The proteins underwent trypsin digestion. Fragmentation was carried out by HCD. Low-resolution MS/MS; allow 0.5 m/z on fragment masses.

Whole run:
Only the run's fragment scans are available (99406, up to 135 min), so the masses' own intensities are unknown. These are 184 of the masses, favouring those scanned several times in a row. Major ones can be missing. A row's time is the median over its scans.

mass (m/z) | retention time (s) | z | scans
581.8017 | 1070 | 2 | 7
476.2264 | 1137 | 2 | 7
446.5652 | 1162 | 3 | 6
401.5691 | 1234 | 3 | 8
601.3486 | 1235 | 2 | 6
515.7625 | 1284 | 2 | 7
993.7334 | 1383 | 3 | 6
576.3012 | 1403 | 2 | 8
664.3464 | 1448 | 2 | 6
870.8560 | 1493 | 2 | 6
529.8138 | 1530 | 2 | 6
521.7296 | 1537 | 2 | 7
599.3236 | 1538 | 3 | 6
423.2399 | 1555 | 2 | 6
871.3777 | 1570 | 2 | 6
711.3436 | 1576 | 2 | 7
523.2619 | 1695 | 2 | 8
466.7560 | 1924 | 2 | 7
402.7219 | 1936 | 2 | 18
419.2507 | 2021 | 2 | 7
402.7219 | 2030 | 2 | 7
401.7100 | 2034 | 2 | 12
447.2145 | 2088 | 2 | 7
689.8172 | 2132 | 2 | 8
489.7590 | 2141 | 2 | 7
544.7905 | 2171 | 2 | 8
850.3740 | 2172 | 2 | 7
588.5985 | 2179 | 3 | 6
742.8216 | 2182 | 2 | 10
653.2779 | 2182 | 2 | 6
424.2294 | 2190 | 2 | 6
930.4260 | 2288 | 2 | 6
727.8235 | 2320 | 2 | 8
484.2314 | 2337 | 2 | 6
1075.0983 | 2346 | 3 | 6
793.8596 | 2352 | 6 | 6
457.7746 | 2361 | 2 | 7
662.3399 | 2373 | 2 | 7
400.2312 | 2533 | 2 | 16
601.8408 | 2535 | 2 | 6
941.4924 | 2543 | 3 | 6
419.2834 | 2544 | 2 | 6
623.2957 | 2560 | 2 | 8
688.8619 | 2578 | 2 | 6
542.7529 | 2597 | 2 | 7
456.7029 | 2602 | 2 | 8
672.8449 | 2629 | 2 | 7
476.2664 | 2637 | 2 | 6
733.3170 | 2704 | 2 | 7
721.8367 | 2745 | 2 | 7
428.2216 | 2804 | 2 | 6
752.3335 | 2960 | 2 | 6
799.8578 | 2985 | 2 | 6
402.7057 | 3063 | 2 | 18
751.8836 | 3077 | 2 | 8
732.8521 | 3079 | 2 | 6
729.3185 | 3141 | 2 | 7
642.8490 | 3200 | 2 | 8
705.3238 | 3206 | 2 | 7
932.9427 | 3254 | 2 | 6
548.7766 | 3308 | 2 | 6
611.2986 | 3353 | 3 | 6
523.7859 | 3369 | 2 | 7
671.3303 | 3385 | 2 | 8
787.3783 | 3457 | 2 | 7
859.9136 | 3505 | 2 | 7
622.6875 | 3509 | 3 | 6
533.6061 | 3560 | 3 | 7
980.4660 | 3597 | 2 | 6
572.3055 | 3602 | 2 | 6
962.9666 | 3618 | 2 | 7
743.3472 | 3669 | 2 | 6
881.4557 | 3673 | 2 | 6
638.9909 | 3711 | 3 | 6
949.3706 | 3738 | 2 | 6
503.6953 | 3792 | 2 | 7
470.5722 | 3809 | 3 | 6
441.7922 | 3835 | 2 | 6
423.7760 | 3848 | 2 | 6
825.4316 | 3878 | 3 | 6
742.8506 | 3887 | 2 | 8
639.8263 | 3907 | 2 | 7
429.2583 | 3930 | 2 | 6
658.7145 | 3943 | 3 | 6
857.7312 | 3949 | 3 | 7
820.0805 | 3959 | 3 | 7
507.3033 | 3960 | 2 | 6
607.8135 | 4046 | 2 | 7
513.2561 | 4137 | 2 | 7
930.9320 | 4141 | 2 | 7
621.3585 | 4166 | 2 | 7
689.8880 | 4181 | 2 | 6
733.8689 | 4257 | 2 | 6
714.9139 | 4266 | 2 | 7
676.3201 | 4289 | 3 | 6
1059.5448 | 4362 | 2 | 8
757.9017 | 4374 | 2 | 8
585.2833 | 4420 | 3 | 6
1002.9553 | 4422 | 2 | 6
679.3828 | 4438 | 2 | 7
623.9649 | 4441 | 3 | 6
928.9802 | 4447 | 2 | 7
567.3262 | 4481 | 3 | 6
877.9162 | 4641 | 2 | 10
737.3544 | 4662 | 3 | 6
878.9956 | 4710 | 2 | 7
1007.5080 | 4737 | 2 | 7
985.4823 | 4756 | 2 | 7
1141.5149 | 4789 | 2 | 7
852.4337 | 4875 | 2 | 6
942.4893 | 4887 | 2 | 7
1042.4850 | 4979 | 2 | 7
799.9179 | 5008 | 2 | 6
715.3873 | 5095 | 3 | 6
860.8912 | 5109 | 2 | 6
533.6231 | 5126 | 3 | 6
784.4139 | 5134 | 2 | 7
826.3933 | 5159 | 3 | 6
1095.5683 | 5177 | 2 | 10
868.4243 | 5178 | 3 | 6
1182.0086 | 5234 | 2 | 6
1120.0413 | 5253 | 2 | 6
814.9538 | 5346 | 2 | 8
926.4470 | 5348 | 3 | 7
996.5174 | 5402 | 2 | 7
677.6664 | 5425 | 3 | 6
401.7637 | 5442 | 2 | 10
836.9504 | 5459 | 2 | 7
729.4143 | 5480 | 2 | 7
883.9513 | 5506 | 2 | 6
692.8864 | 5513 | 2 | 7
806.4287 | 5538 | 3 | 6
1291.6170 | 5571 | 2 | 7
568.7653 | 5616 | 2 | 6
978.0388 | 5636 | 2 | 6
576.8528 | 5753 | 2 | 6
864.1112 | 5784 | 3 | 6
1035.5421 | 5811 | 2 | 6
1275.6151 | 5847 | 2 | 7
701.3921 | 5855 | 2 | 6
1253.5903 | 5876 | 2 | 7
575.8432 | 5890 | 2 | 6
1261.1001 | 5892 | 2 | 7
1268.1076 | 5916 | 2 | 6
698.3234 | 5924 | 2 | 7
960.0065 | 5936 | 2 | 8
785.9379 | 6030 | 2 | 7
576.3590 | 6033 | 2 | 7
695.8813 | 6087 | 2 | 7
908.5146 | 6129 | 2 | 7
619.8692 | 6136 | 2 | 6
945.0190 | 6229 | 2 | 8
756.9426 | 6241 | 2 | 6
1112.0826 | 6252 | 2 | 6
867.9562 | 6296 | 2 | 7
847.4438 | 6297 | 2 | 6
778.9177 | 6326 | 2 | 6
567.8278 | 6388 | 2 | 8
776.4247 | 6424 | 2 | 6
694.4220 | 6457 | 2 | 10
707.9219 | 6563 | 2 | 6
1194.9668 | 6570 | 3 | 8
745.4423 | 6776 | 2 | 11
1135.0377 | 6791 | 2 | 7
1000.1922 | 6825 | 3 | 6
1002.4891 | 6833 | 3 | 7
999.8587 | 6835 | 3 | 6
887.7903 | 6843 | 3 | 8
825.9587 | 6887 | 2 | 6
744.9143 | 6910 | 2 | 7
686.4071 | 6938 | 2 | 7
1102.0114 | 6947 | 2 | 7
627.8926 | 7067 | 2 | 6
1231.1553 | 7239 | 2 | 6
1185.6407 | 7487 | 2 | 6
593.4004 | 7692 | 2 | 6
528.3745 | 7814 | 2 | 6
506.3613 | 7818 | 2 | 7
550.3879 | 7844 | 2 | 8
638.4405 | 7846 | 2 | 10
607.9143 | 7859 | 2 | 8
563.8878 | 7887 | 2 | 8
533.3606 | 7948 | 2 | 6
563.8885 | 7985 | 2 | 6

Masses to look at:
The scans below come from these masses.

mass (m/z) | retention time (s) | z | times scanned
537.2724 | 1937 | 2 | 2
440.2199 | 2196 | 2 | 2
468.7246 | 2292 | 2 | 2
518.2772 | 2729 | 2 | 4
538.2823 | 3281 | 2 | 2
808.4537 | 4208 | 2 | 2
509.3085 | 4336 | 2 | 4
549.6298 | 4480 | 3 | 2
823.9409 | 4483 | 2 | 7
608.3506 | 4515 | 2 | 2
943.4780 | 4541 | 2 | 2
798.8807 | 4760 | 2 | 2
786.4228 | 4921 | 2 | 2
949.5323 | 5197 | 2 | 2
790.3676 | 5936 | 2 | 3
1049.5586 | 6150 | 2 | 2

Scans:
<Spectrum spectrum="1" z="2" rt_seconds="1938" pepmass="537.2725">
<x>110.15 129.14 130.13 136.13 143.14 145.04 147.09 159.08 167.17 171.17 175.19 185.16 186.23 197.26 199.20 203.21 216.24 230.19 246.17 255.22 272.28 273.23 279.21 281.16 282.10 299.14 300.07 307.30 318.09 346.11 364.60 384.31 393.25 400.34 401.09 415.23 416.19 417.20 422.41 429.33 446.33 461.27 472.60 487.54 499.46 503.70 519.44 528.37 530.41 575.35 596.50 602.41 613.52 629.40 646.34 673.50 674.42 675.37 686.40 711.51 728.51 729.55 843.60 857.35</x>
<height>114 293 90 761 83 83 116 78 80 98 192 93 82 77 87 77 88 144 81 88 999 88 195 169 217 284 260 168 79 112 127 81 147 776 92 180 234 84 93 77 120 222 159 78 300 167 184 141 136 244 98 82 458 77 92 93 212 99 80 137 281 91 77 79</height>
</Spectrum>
Possible sequences:
#1 (pyro)-QAYDNVKPR | 99%
Assigned peaks: 136.13 = imm. Y, 175.19 = y1, 255.22 = y2-NH3, 272.28 = y2, 307.30 = y5++, 346.11 = b3, 400.34 = y3, 446.33 = y7++, 461.27 = b4, 499.46 = y4, 528.37 = p-H2O++, 575.35 = b5, 613.52 = y5, 674.42 = b6, 675.37 = b6 iso1, 711.51 = y6-NH3, 728.51 = y6, 729.55 = y6 iso1

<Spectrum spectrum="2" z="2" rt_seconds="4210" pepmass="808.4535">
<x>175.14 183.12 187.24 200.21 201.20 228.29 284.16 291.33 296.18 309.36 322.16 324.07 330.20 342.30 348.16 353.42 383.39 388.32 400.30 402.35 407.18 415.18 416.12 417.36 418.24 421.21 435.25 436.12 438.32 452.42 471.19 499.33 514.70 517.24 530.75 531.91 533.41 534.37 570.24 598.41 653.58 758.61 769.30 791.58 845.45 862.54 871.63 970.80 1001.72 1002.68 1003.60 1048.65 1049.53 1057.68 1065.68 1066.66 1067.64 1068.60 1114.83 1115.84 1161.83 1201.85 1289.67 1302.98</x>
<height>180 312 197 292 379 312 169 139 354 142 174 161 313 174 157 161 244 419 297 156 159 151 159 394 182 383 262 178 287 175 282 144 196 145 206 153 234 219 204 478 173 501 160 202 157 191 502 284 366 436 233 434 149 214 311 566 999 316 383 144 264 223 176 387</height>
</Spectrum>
Possible sequences:
#1 LTVTSGSVLSTVAPQR | 99%
Assigned peaks: 175.14 = y1, 187.24 = a2, 383.39 = y3-NH3, 400.30 = y3, 415.18 = b4, 471.19 = y4, 653.58 = y6-H2O, 758.61 = y7, 871.63 = y8, 970.80 = y9, 1057.68 = y10, 1114.83 = y11, 1115.84 = y11 iso1, 1201.85 = y12, 1302.98 = y13

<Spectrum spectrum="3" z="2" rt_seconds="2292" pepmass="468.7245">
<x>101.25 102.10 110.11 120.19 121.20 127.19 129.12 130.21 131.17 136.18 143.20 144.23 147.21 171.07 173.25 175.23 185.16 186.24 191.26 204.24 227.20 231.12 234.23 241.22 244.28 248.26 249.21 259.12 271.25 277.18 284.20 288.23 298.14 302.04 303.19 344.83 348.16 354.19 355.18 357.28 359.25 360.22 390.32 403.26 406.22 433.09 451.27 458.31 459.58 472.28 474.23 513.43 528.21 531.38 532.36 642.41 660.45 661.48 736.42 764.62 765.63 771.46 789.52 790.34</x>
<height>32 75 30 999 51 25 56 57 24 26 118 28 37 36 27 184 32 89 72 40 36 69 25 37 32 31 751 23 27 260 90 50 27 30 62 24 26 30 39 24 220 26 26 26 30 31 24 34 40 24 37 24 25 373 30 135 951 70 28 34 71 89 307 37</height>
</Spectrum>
Possible sequences:
#1 FEEGDALR | 99%
Assigned peaks: 175.23 = y1, 249.21 = a2, 259.12 = b2-H2O, 271.25 = y2-NH3, 277.18 = b2, 288.23 = y2, 359.25 = y3, 360.22 = y3 iso1, 406.22 = b3, 513.43 = y5-H2O, 531.38 = y5, 532.36 = y5 iso1, 642.41 = y6-H2O, 660.45 = y6, 661.48 = y6 iso1, 771.46 = y7-H2O, 789.52 = y7, 790.34 = y7 iso1

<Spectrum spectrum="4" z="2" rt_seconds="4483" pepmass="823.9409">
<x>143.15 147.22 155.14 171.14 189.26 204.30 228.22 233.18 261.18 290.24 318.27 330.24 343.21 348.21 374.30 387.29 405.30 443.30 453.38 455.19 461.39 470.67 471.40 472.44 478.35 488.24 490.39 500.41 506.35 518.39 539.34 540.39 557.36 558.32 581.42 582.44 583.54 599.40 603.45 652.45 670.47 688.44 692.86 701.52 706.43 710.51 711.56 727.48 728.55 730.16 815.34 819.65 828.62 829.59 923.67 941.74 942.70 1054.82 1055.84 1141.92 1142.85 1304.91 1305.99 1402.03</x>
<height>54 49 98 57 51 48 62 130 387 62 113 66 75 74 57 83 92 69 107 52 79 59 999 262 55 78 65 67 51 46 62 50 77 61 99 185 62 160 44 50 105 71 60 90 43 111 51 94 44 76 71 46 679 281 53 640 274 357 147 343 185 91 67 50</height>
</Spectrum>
Possible sequences:
#1 STGPYSLITQQPLGGK | 99%
Assigned peaks: 147.22 = y1, 171.14 = b2-H2O, 189.26 = b2, 204.30 = y2, 228.22 = b3-H2O, 261.18 = y3, 343.21 = b4, 374.30 = y4, 453.38 = y5-H2O, 471.40 = y5, 472.44 = y5 iso1, 478.35 = a5, 488.24 = b5-H2O, 506.35 = b5, 581.42 = y6-H2O, 582.44 = y6-NH3, 583.54 = y6-NH3 iso1, 599.40 = y6, 688.44 = b7-H2O, 701.52 = y13++, 706.43 = b7, 710.51 = y7-NH3, 711.56 = y7-NH3 iso1, 727.48 = y7, 728.55 = y7 iso1, 730.16 = y14++, 819.65 = b8, 828.62 = y8, 829.59 = y8 iso1, 923.67 = y9-H2O, 941.74 = y9, 942.70 = y9 iso1, 1054.82 = y10, 1055.84 = y10 iso1, 1141.92 = y11, 1142.85 = y11 iso1, 1304.91 = y12, 1305.99 = y12 iso1, 1402.03 = y13

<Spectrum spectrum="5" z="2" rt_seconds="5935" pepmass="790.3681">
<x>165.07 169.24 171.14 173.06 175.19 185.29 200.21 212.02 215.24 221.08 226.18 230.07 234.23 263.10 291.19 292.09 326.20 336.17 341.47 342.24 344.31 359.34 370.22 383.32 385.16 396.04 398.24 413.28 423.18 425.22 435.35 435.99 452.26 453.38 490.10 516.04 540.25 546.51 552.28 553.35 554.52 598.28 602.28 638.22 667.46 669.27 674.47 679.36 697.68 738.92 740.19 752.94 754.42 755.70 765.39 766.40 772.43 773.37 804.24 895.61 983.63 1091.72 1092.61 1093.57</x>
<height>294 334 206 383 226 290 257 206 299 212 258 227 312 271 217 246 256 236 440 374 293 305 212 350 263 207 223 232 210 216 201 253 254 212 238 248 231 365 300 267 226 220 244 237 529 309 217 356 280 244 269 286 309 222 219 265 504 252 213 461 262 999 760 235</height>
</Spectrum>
Possible sequences:
#1 (pyro)-QTEFPVEVDVYDR | 99%
Assigned peaks: 175.19 = y1, 185.29 = a2, 435.35 = y3-H2O, 546.51 = y9++, 552.28 = y4, 667.46 = y5, 766.40 = y6, 895.61 = y7, 1091.72 = y9, 1092.61 = y9 iso1

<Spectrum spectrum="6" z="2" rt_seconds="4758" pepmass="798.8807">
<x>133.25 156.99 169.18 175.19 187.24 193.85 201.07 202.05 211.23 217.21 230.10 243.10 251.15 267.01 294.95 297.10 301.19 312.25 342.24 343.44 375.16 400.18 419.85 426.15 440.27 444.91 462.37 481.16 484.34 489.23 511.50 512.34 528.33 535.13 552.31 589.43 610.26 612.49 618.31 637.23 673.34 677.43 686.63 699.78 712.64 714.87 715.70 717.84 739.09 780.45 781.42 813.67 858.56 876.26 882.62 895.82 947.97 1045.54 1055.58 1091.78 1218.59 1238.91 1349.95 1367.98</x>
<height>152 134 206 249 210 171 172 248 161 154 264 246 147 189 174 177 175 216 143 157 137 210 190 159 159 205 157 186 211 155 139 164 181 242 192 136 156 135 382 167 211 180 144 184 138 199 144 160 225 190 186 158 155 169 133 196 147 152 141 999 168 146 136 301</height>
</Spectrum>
Against scan 5, this peptide measures about 17.03 Da heavier. The peaks in common include scan 5's y1, y4 and y9.
Possible sequences:
#1 QTEFPVEVDVYDR | 95%
Assigned peaks: 175.19 = y1, 230.10 = b2, 342.24 = b3-NH3, 552.31 = y4, 1045.54 = b9, 1091.78 = y9, 1238.91 = y10, 1367.98 = y11

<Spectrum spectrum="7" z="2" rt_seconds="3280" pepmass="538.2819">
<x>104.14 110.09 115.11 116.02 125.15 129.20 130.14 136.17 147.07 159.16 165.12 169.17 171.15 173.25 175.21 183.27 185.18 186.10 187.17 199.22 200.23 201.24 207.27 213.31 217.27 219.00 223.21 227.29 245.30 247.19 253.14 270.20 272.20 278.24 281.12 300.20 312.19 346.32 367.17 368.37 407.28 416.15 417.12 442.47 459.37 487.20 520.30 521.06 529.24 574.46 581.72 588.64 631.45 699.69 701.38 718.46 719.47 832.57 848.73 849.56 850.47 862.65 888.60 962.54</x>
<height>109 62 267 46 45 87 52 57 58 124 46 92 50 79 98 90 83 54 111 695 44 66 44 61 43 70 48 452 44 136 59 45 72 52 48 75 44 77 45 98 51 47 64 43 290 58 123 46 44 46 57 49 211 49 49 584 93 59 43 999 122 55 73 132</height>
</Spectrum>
Possible sequences:
#1 LLMSGDLGNR | 99%
Assigned peaks: 104.14 = imm. M, 175.21 = y1, 199.22 = a2, 227.29 = b2, 272.20 = y2-NH3, 346.32 = y3, 459.37 = y4, 574.46 = y5, 631.45 = y6, 701.38 = y7-NH3, 718.46 = y7, 719.47 = y7 iso1, 849.56 = y8, 850.47 = y8 iso1, 962.54 = y9

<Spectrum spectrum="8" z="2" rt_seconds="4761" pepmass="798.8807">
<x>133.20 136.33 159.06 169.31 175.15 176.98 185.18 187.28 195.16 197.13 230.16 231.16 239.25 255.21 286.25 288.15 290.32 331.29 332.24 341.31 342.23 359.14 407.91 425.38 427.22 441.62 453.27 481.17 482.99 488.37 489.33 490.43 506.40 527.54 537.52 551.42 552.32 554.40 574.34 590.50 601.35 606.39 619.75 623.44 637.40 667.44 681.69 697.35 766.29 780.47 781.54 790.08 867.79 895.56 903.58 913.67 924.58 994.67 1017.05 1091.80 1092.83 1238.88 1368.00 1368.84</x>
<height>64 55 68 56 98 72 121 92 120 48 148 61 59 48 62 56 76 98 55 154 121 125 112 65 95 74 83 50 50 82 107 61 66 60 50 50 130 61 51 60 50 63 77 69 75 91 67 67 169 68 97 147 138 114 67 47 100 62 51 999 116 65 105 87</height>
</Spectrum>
Same precursor as scan 6 and at about the same time. Recurring here: scan 6's b2, y1, y4, y9 and y11.
Possible sequences:
#1 QTEFPVEVDVYDR | 99%
Assigned peaks: 175.15 = y1, 230.16 = b2, 290.32 = y2, 331.29 = a3, 341.31 = b3-H2O, 359.14 = b3, 453.27 = y3, 488.37 = b4-H2O, 489.33 = b4-NH3, 506.40 = b4, 552.32 = y4, 667.44 = y5, 766.29 = y6, 790.08 = p-H2O++, 895.56 = y7, 913.67 = b8-NH3, 994.67 = y8, 1091.80 = y9, 1092.83 = y9 iso1, 1368.00 = y11, 1368.84 = y11 iso1

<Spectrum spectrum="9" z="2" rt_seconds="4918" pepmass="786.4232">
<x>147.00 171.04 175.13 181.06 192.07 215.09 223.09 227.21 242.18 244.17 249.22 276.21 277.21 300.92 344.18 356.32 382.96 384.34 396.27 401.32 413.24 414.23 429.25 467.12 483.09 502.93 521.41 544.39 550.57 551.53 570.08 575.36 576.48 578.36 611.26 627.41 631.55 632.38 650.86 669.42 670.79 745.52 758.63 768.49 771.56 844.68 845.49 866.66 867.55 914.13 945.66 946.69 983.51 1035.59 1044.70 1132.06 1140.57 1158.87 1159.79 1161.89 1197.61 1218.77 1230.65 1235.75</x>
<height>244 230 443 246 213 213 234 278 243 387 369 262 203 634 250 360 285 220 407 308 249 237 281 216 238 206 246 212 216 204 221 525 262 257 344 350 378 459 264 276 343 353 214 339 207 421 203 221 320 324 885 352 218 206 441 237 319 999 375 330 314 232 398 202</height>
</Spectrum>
Possible sequences:
#1 DQGLNVTVLGTAVER | 99%
Assigned peaks: 175.13 = y1, 227.21 = b2-NH3, 244.17 = b2, 396.27 = b4-H2O, 575.36 = y5, 576.48 = y5 iso1, 627.41 = b6, 632.38 = y6, 745.52 = y7, 844.68 = y8, 845.49 = y8 iso1, 945.66 = y9, 946.69 = y9 iso1, 1044.70 = y10, 1158.87 = y11, 1159.79 = y11 iso1

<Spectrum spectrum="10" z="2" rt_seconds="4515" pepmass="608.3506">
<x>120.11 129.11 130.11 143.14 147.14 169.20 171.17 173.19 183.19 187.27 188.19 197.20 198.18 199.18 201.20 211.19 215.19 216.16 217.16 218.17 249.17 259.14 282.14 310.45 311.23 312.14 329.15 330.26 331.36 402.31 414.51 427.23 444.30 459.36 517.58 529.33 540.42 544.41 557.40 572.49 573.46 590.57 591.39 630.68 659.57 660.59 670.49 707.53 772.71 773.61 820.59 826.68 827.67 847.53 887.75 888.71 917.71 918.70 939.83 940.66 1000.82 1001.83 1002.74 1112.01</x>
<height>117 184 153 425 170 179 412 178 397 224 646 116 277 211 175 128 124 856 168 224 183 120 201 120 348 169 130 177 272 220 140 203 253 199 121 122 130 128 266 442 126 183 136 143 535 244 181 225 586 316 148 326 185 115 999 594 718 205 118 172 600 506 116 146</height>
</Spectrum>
Possible sequences:
#1 NTLDLSAVALAK | 99%
Assigned peaks: 147.14 = y1, 188.19 = a2, 198.18 = b2-H2O, 201.20 = y2-NH3, 216.16 = b2, 218.17 = y2, 311.23 = b3-H2O, 329.15 = b3, 331.36 = y3, 402.31 = y4, 427.23 = b4-NH3, 444.30 = b4, 529.33 = a5, 540.42 = b5-NH3, 557.40 = b5, 572.49 = y6, 573.46 = y6 iso1, 659.57 = y7, 660.59 = y7 iso1, 772.71 = y8, 773.61 = y8 iso1, 887.75 = y9, 888.71 = y9 iso1, 1000.82 = y10

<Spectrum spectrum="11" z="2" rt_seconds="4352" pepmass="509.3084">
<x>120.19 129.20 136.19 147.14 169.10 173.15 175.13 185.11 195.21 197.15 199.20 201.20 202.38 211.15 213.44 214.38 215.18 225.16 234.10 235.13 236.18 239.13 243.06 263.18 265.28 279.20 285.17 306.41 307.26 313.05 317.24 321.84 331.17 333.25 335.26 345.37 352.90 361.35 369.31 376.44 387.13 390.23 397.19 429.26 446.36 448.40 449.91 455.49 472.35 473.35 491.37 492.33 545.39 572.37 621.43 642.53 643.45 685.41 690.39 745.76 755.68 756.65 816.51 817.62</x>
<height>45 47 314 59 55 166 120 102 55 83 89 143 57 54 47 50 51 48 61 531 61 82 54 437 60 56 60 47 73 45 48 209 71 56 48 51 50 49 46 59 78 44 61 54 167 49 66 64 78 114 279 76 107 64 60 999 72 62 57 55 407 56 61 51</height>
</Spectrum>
Possible sequences:
#1 YVLPVLASR | 99%
Assigned peaks: 175.13 = y1, 235.13 = a2, 263.18 = b2, 321.84 = y6++, 333.25 = y3, 446.36 = y4, 473.35 = b4, 545.39 = y5, 572.37 = b5, 642.53 = y6, 643.45 = y6 iso1, 685.41 = b6, 755.68 = y7

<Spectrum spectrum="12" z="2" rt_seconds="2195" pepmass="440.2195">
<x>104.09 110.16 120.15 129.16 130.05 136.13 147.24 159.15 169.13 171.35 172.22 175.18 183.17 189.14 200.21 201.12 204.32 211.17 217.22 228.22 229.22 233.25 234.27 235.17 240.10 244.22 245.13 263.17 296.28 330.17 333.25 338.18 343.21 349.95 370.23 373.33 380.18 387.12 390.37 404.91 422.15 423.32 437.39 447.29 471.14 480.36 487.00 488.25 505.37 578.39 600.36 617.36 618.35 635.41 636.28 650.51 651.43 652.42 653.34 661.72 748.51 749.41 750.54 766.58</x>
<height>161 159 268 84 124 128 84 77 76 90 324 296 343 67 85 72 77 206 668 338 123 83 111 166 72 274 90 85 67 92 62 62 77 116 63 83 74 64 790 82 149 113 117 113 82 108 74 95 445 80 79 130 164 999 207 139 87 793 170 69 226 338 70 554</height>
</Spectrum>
Possible sequences:
#1 LNFDTNR | 95%
Assigned peaks: 120.15 = imm. F, 175.18 = y1, 200.21 = a2, 211.17 = b2-NH3, 228.22 = b2, 373.33 = y3-NH3, 390.37 = y3, 505.37 = y4, 635.41 = y5-NH3, 636.28 = y5-NH3 iso1, 652.42 = y5, 653.34 = y5 iso1, 749.41 = y6-NH3, 750.54 = y6-NH3 iso1, 766.58 = y6

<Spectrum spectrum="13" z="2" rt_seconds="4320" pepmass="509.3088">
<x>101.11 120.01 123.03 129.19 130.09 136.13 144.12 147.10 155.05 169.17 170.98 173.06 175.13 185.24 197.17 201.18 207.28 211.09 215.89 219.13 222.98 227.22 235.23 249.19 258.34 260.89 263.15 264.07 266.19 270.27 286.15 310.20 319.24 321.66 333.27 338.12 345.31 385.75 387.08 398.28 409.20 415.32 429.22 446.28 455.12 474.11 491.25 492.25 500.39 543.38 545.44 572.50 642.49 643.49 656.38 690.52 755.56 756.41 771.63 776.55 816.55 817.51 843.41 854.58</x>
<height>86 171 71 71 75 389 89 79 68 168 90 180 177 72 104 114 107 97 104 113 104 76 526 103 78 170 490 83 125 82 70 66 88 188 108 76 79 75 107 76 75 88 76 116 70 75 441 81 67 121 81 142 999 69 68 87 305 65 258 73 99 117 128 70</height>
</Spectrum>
The same precursor as scan 11. The peaks in common include that scan's b5, y1, y3, y4, y5, y6, y6++ and y7.
Possible sequences:
#1 YVLPVLASR | 99%
Assigned peaks: 175.13 = y1, 235.23 = a2, 263.15 = b2, 321.66 = y6++, 333.27 = y3, 429.22 = y4-NH3, 446.28 = y4, 500.39 = p-H2O++, 545.44 = y5, 572.50 = b5, 642.49 = y6, 643.49 = y6 iso1, 755.56 = y7, 843.41 = b8, 854.58 = y8

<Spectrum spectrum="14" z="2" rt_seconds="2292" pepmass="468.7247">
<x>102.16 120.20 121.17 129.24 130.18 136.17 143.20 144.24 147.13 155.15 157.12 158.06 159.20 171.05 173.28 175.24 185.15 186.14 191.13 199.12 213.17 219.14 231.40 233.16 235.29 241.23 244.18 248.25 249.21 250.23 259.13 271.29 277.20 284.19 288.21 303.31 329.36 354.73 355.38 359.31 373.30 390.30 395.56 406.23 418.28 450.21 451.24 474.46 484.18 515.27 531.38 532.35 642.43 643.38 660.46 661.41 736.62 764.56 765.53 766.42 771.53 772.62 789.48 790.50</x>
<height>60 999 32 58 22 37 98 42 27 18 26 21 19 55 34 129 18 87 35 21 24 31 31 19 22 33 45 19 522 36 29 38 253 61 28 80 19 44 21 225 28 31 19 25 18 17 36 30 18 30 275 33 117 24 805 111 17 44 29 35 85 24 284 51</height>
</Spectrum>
Same precursor as scan 3 and at about the same time. Shared peaks include scan 3's b2, b3, y1, y2, y3, y5, y6 and y7.
Possible sequences:
#1 FEEGDALR | 99%
Assigned peaks: 175.24 = y1, 249.21 = a2, 259.13 = b2-H2O, 271.29 = y2-NH3, 277.20 = b2, 288.21 = y2, 359.31 = y3, 406.23 = b3, 531.38 = y5, 532.35 = y5 iso1, 642.43 = y6-H2O, 660.46 = y6, 661.41 = y6 iso1, 771.53 = y7-H2O, 772.62 = y7-H2O iso1, 789.48 = y7, 790.50 = y7 iso1

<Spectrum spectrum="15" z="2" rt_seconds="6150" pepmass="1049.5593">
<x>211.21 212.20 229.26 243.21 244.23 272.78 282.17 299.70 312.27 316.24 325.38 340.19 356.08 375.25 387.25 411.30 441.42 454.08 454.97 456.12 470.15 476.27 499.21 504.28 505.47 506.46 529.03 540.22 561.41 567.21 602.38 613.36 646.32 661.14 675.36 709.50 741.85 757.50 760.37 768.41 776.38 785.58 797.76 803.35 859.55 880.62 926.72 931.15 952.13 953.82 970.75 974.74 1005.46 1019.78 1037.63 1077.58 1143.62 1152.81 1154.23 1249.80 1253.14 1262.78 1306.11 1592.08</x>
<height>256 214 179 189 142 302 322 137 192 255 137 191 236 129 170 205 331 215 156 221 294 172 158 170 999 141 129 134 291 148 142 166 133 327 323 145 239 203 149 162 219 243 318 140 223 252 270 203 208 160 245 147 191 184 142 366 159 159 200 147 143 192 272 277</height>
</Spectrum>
Possible sequences:
#1 IPALIESGELESAIGLPM(ox)NK | 90%
Assigned peaks: 211.21 = b2, 243.21 = y2-H2O, 282.17 = b3, 505.47 = y4, 506.46 = y4 iso1, 675.36 = y6, 859.55 = y8, 1152.81 = b11

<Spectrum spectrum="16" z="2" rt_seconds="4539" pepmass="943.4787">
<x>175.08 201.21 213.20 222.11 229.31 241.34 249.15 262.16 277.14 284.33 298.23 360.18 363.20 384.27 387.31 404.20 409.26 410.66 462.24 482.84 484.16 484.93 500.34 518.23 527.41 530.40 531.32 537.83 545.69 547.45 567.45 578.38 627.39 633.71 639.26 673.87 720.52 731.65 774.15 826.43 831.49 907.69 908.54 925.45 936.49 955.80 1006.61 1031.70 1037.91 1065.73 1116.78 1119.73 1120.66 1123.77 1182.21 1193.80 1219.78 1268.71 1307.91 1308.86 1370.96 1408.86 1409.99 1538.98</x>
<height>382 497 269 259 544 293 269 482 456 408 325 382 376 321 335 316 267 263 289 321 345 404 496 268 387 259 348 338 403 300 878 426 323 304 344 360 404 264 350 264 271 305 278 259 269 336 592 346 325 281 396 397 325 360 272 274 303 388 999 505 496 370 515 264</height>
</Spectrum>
Possible sequences:
#1 VTFETGGAGSANLLYQTR at M+1 | 99%
Assigned peaks: 175.08 = y1, 201.21 = b2, 404.20 = y3, 567.45 = y4, 578.38 = b5, 907.69 = y7, 1065.73 = y9, 1193.80 = y11, 1307.91 = y13, 1308.86 = y13 iso1, 1408.86 = y14

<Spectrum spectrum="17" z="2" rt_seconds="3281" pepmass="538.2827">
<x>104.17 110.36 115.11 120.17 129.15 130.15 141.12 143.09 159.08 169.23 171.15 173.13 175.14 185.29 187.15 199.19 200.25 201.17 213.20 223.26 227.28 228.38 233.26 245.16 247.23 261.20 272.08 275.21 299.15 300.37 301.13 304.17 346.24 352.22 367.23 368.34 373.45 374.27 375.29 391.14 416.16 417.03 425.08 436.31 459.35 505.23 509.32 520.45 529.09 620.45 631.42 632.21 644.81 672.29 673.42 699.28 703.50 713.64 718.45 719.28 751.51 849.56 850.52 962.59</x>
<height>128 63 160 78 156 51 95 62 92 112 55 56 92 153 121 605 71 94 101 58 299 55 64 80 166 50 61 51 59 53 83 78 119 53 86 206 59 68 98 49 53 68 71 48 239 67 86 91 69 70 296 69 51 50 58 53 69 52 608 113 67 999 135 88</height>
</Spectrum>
The same precursor as scan 7 and at about the same time. Recurring here: scan 7's b2, y1, y3, y4, y6, y7, y8 and y9.
Possible sequences:
#1 LLMSGDLGNR | 99%
Assigned peaks: 104.17 = imm. M, 175.14 = y1, 199.19 = a2, 227.28 = b2, 346.24 = y3, 459.35 = y4, 631.42 = y6, 718.45 = y7, 719.28 = y7 iso1, 849.56 = y8, 850.52 = y8 iso1, 962.59 = y9

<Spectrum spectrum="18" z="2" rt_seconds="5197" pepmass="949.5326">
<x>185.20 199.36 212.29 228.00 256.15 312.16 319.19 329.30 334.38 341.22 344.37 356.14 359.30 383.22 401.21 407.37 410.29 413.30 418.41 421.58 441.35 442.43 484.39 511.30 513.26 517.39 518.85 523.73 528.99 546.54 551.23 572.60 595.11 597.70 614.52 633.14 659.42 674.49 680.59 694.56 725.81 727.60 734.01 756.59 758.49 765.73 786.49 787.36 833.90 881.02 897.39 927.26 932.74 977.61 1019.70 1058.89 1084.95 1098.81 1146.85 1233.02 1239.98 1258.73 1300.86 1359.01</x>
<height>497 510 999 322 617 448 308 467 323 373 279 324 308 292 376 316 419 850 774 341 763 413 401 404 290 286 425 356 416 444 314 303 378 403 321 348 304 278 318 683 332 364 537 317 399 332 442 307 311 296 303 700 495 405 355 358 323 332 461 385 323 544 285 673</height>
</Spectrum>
Possible sequences:
#1 VVLEVTAQQDGVLQSIAK | 99%
Assigned peaks: 199.36 = b2, 418.41 = y4, 441.35 = b4, 546.54 = y5, 659.42 = y6, 694.56 = b7-H2O, 758.49 = y7, 1058.89 = y10, 1239.98 = b12, 1359.01 = y13

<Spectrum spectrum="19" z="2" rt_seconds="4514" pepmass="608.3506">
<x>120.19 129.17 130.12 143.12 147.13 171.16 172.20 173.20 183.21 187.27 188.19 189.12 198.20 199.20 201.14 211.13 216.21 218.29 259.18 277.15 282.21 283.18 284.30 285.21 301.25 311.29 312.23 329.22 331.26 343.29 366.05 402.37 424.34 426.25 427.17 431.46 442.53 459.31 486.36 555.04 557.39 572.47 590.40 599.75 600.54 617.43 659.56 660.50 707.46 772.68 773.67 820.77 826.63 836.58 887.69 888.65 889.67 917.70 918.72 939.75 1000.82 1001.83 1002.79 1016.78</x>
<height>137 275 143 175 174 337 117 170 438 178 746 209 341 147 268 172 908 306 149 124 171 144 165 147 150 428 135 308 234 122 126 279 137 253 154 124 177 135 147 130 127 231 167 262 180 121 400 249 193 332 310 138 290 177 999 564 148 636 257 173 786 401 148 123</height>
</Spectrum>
The same precursor as scan 10 and at about the same time. Shared peaks include scan 10's y2, y3, y4, y6, y7, y8, y9 and y10.
Possible sequences:
#1 NTLDLSAVALAK | 99%
Assigned peaks: 129.17 = y1-H2O, 147.13 = y1, 188.19 = a2, 198.20 = b2-H2O, 216.21 = b2, 218.29 = y2, 301.25 = a3, 311.29 = b3-H2O, 329.22 = b3, 331.26 = y3, 402.37 = y4, 426.25 = b4-H2O, 557.39 = b5, 572.47 = y6, 599.75 = p-H2O++, 659.56 = y7, 772.68 = y8, 887.69 = y9, 888.65 = y9 iso1, 1000.82 = y10, 1001.83 = y10 iso1

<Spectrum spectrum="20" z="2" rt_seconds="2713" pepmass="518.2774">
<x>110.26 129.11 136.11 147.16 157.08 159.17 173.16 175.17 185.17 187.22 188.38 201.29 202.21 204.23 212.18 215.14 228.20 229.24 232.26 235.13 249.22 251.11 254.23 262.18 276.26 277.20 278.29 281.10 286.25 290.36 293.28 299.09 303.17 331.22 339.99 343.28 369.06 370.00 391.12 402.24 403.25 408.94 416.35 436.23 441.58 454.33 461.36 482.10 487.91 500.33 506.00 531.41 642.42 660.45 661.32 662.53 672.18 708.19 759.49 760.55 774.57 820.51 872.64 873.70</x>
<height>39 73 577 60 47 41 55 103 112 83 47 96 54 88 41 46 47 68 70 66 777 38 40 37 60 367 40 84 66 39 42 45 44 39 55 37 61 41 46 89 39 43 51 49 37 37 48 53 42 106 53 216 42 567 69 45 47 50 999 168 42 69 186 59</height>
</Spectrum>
Possible sequences:
#1 YLVEEVQR | 99%
Assigned peaks: 175.17 = y1, 249.22 = a2, 277.20 = b2, 286.25 = y2-NH3, 303.17 = y2, 402.24 = y3, 531.41 = y4, 642.42 = y5-H2O, 660.45 = y5, 661.32 = y5 iso1, 759.49 = y6, 760.55 = y6 iso1, 872.64 = y7, 873.70 = y7 iso1

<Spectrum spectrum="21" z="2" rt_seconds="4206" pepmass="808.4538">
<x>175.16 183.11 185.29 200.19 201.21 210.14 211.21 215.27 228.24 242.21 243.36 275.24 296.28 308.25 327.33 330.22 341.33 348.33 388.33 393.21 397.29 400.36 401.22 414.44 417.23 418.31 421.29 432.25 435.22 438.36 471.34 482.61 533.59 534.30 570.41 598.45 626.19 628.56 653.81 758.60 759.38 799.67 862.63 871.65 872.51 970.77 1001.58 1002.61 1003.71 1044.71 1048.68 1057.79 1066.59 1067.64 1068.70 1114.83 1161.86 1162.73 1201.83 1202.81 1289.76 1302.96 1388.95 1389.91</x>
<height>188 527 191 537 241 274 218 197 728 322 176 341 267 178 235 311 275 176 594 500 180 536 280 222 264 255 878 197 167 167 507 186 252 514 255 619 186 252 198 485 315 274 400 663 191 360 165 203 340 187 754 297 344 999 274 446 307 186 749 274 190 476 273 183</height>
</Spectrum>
Same precursor as scan 2 and at about the same time. Recurring here: scan 2's y4, y7, y8, y9, y10, y11, y12 and y13.
Possible sequences:
#1 LTVTSGSVLSTVAPQR | 99%
Assigned peaks: 175.16 = y1, 215.27 = b2, 296.28 = b3-H2O, 400.36 = y3, 471.34 = y4, 570.41 = y5, 628.56 = b7-H2O, 758.60 = y7, 799.67 = p-H2O++, 871.65 = y8, 872.51 = y8 iso1, 970.77 = y9, 1057.79 = y10, 1114.83 = y11, 1201.83 = y12, 1202.81 = y12 iso1, 1302.96 = y13

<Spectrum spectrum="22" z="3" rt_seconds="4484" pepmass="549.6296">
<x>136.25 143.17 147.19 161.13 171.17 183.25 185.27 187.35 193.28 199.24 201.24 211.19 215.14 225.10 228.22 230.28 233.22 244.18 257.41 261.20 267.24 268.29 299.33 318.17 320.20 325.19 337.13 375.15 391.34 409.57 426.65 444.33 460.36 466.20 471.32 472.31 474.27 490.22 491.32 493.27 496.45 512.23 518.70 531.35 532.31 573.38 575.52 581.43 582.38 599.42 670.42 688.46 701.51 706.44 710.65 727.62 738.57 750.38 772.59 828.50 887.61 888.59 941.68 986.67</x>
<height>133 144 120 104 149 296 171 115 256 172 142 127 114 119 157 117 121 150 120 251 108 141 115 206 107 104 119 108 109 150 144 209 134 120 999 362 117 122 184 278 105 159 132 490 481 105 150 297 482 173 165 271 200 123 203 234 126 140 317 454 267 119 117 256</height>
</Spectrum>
Same neutral mass as scan 4, in a different charge state and at about the same time. Recurring here: scan 4's b7, y1, y3, y5, y6, y8, y9 and y13++.
Possible sequences:
#1 STGPYSLITQQPLGGK | 99%
Assigned peaks: 136.25 = imm. Y, 147.19 = y1, 161.13 = a2, 244.18 = y3-NH3, 261.20 = y3, 325.19 = b4-H2O, 471.32 = y5, 472.31 = y5 iso1, 581.43 = y6-H2O, 582.38 = y6-NH3, 599.42 = y6, 701.51 = y13++, 706.44 = b7, 828.50 = y8, 941.68 = y9

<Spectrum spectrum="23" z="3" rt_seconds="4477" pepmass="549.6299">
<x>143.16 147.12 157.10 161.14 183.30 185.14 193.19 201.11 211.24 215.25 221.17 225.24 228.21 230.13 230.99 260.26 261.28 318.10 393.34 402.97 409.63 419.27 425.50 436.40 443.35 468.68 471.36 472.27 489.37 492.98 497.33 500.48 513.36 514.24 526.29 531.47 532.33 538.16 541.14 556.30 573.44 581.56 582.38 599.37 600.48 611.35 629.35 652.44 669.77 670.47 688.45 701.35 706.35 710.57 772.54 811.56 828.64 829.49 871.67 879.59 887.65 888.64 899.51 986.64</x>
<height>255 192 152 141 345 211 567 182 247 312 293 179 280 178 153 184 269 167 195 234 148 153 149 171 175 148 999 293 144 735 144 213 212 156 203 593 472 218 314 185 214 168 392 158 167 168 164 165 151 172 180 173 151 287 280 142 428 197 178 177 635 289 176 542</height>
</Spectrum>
Same neutral mass as scan 4, at another charge and at about the same time. Shared peaks include scan 4's b7, y1, y3, y5, y6, y8 and y13++.
Possible sequences:
#1 STGPYSLITQQPLGGK | 99%
Assigned peaks: 147.12 = y1, 161.14 = a2, 228.21 = b3-H2O, 261.28 = y3, 471.36 = y5, 472.27 = y5 iso1, 599.37 = y6, 688.45 = b7-H2O, 701.35 = y13++, 706.35 = b7, 828.64 = y8, 829.49 = y8 iso1

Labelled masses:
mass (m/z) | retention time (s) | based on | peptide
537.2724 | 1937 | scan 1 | (pyro)-QAYDNVKPR
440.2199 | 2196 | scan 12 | LNFDTNR
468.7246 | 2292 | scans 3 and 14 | FEEGDALR
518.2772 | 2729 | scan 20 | YLVEEVQR
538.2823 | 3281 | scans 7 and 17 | LLMSGDLGNR
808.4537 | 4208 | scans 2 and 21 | LTVTSGSVLSTVAPQR
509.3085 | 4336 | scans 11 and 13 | YVLPVLASR
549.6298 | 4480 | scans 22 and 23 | STGPYSLITQQPLGGK
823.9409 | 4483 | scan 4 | STGPYSLITQQPLGGK
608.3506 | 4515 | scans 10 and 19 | NTLDLSAVALAK
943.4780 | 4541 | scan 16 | VTFETGGAGSANLLYQTR at M+1
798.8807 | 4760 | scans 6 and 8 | QTEFPVEVDVYDR
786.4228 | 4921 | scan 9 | DQGLNVTVLGTAVER
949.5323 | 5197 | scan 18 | VVLEVTAQQDGVLQSIAK
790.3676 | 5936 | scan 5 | (pyro)-QTEFPVEVDVYDR
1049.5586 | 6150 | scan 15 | IPALIESGELESAIGLPM(ox)NK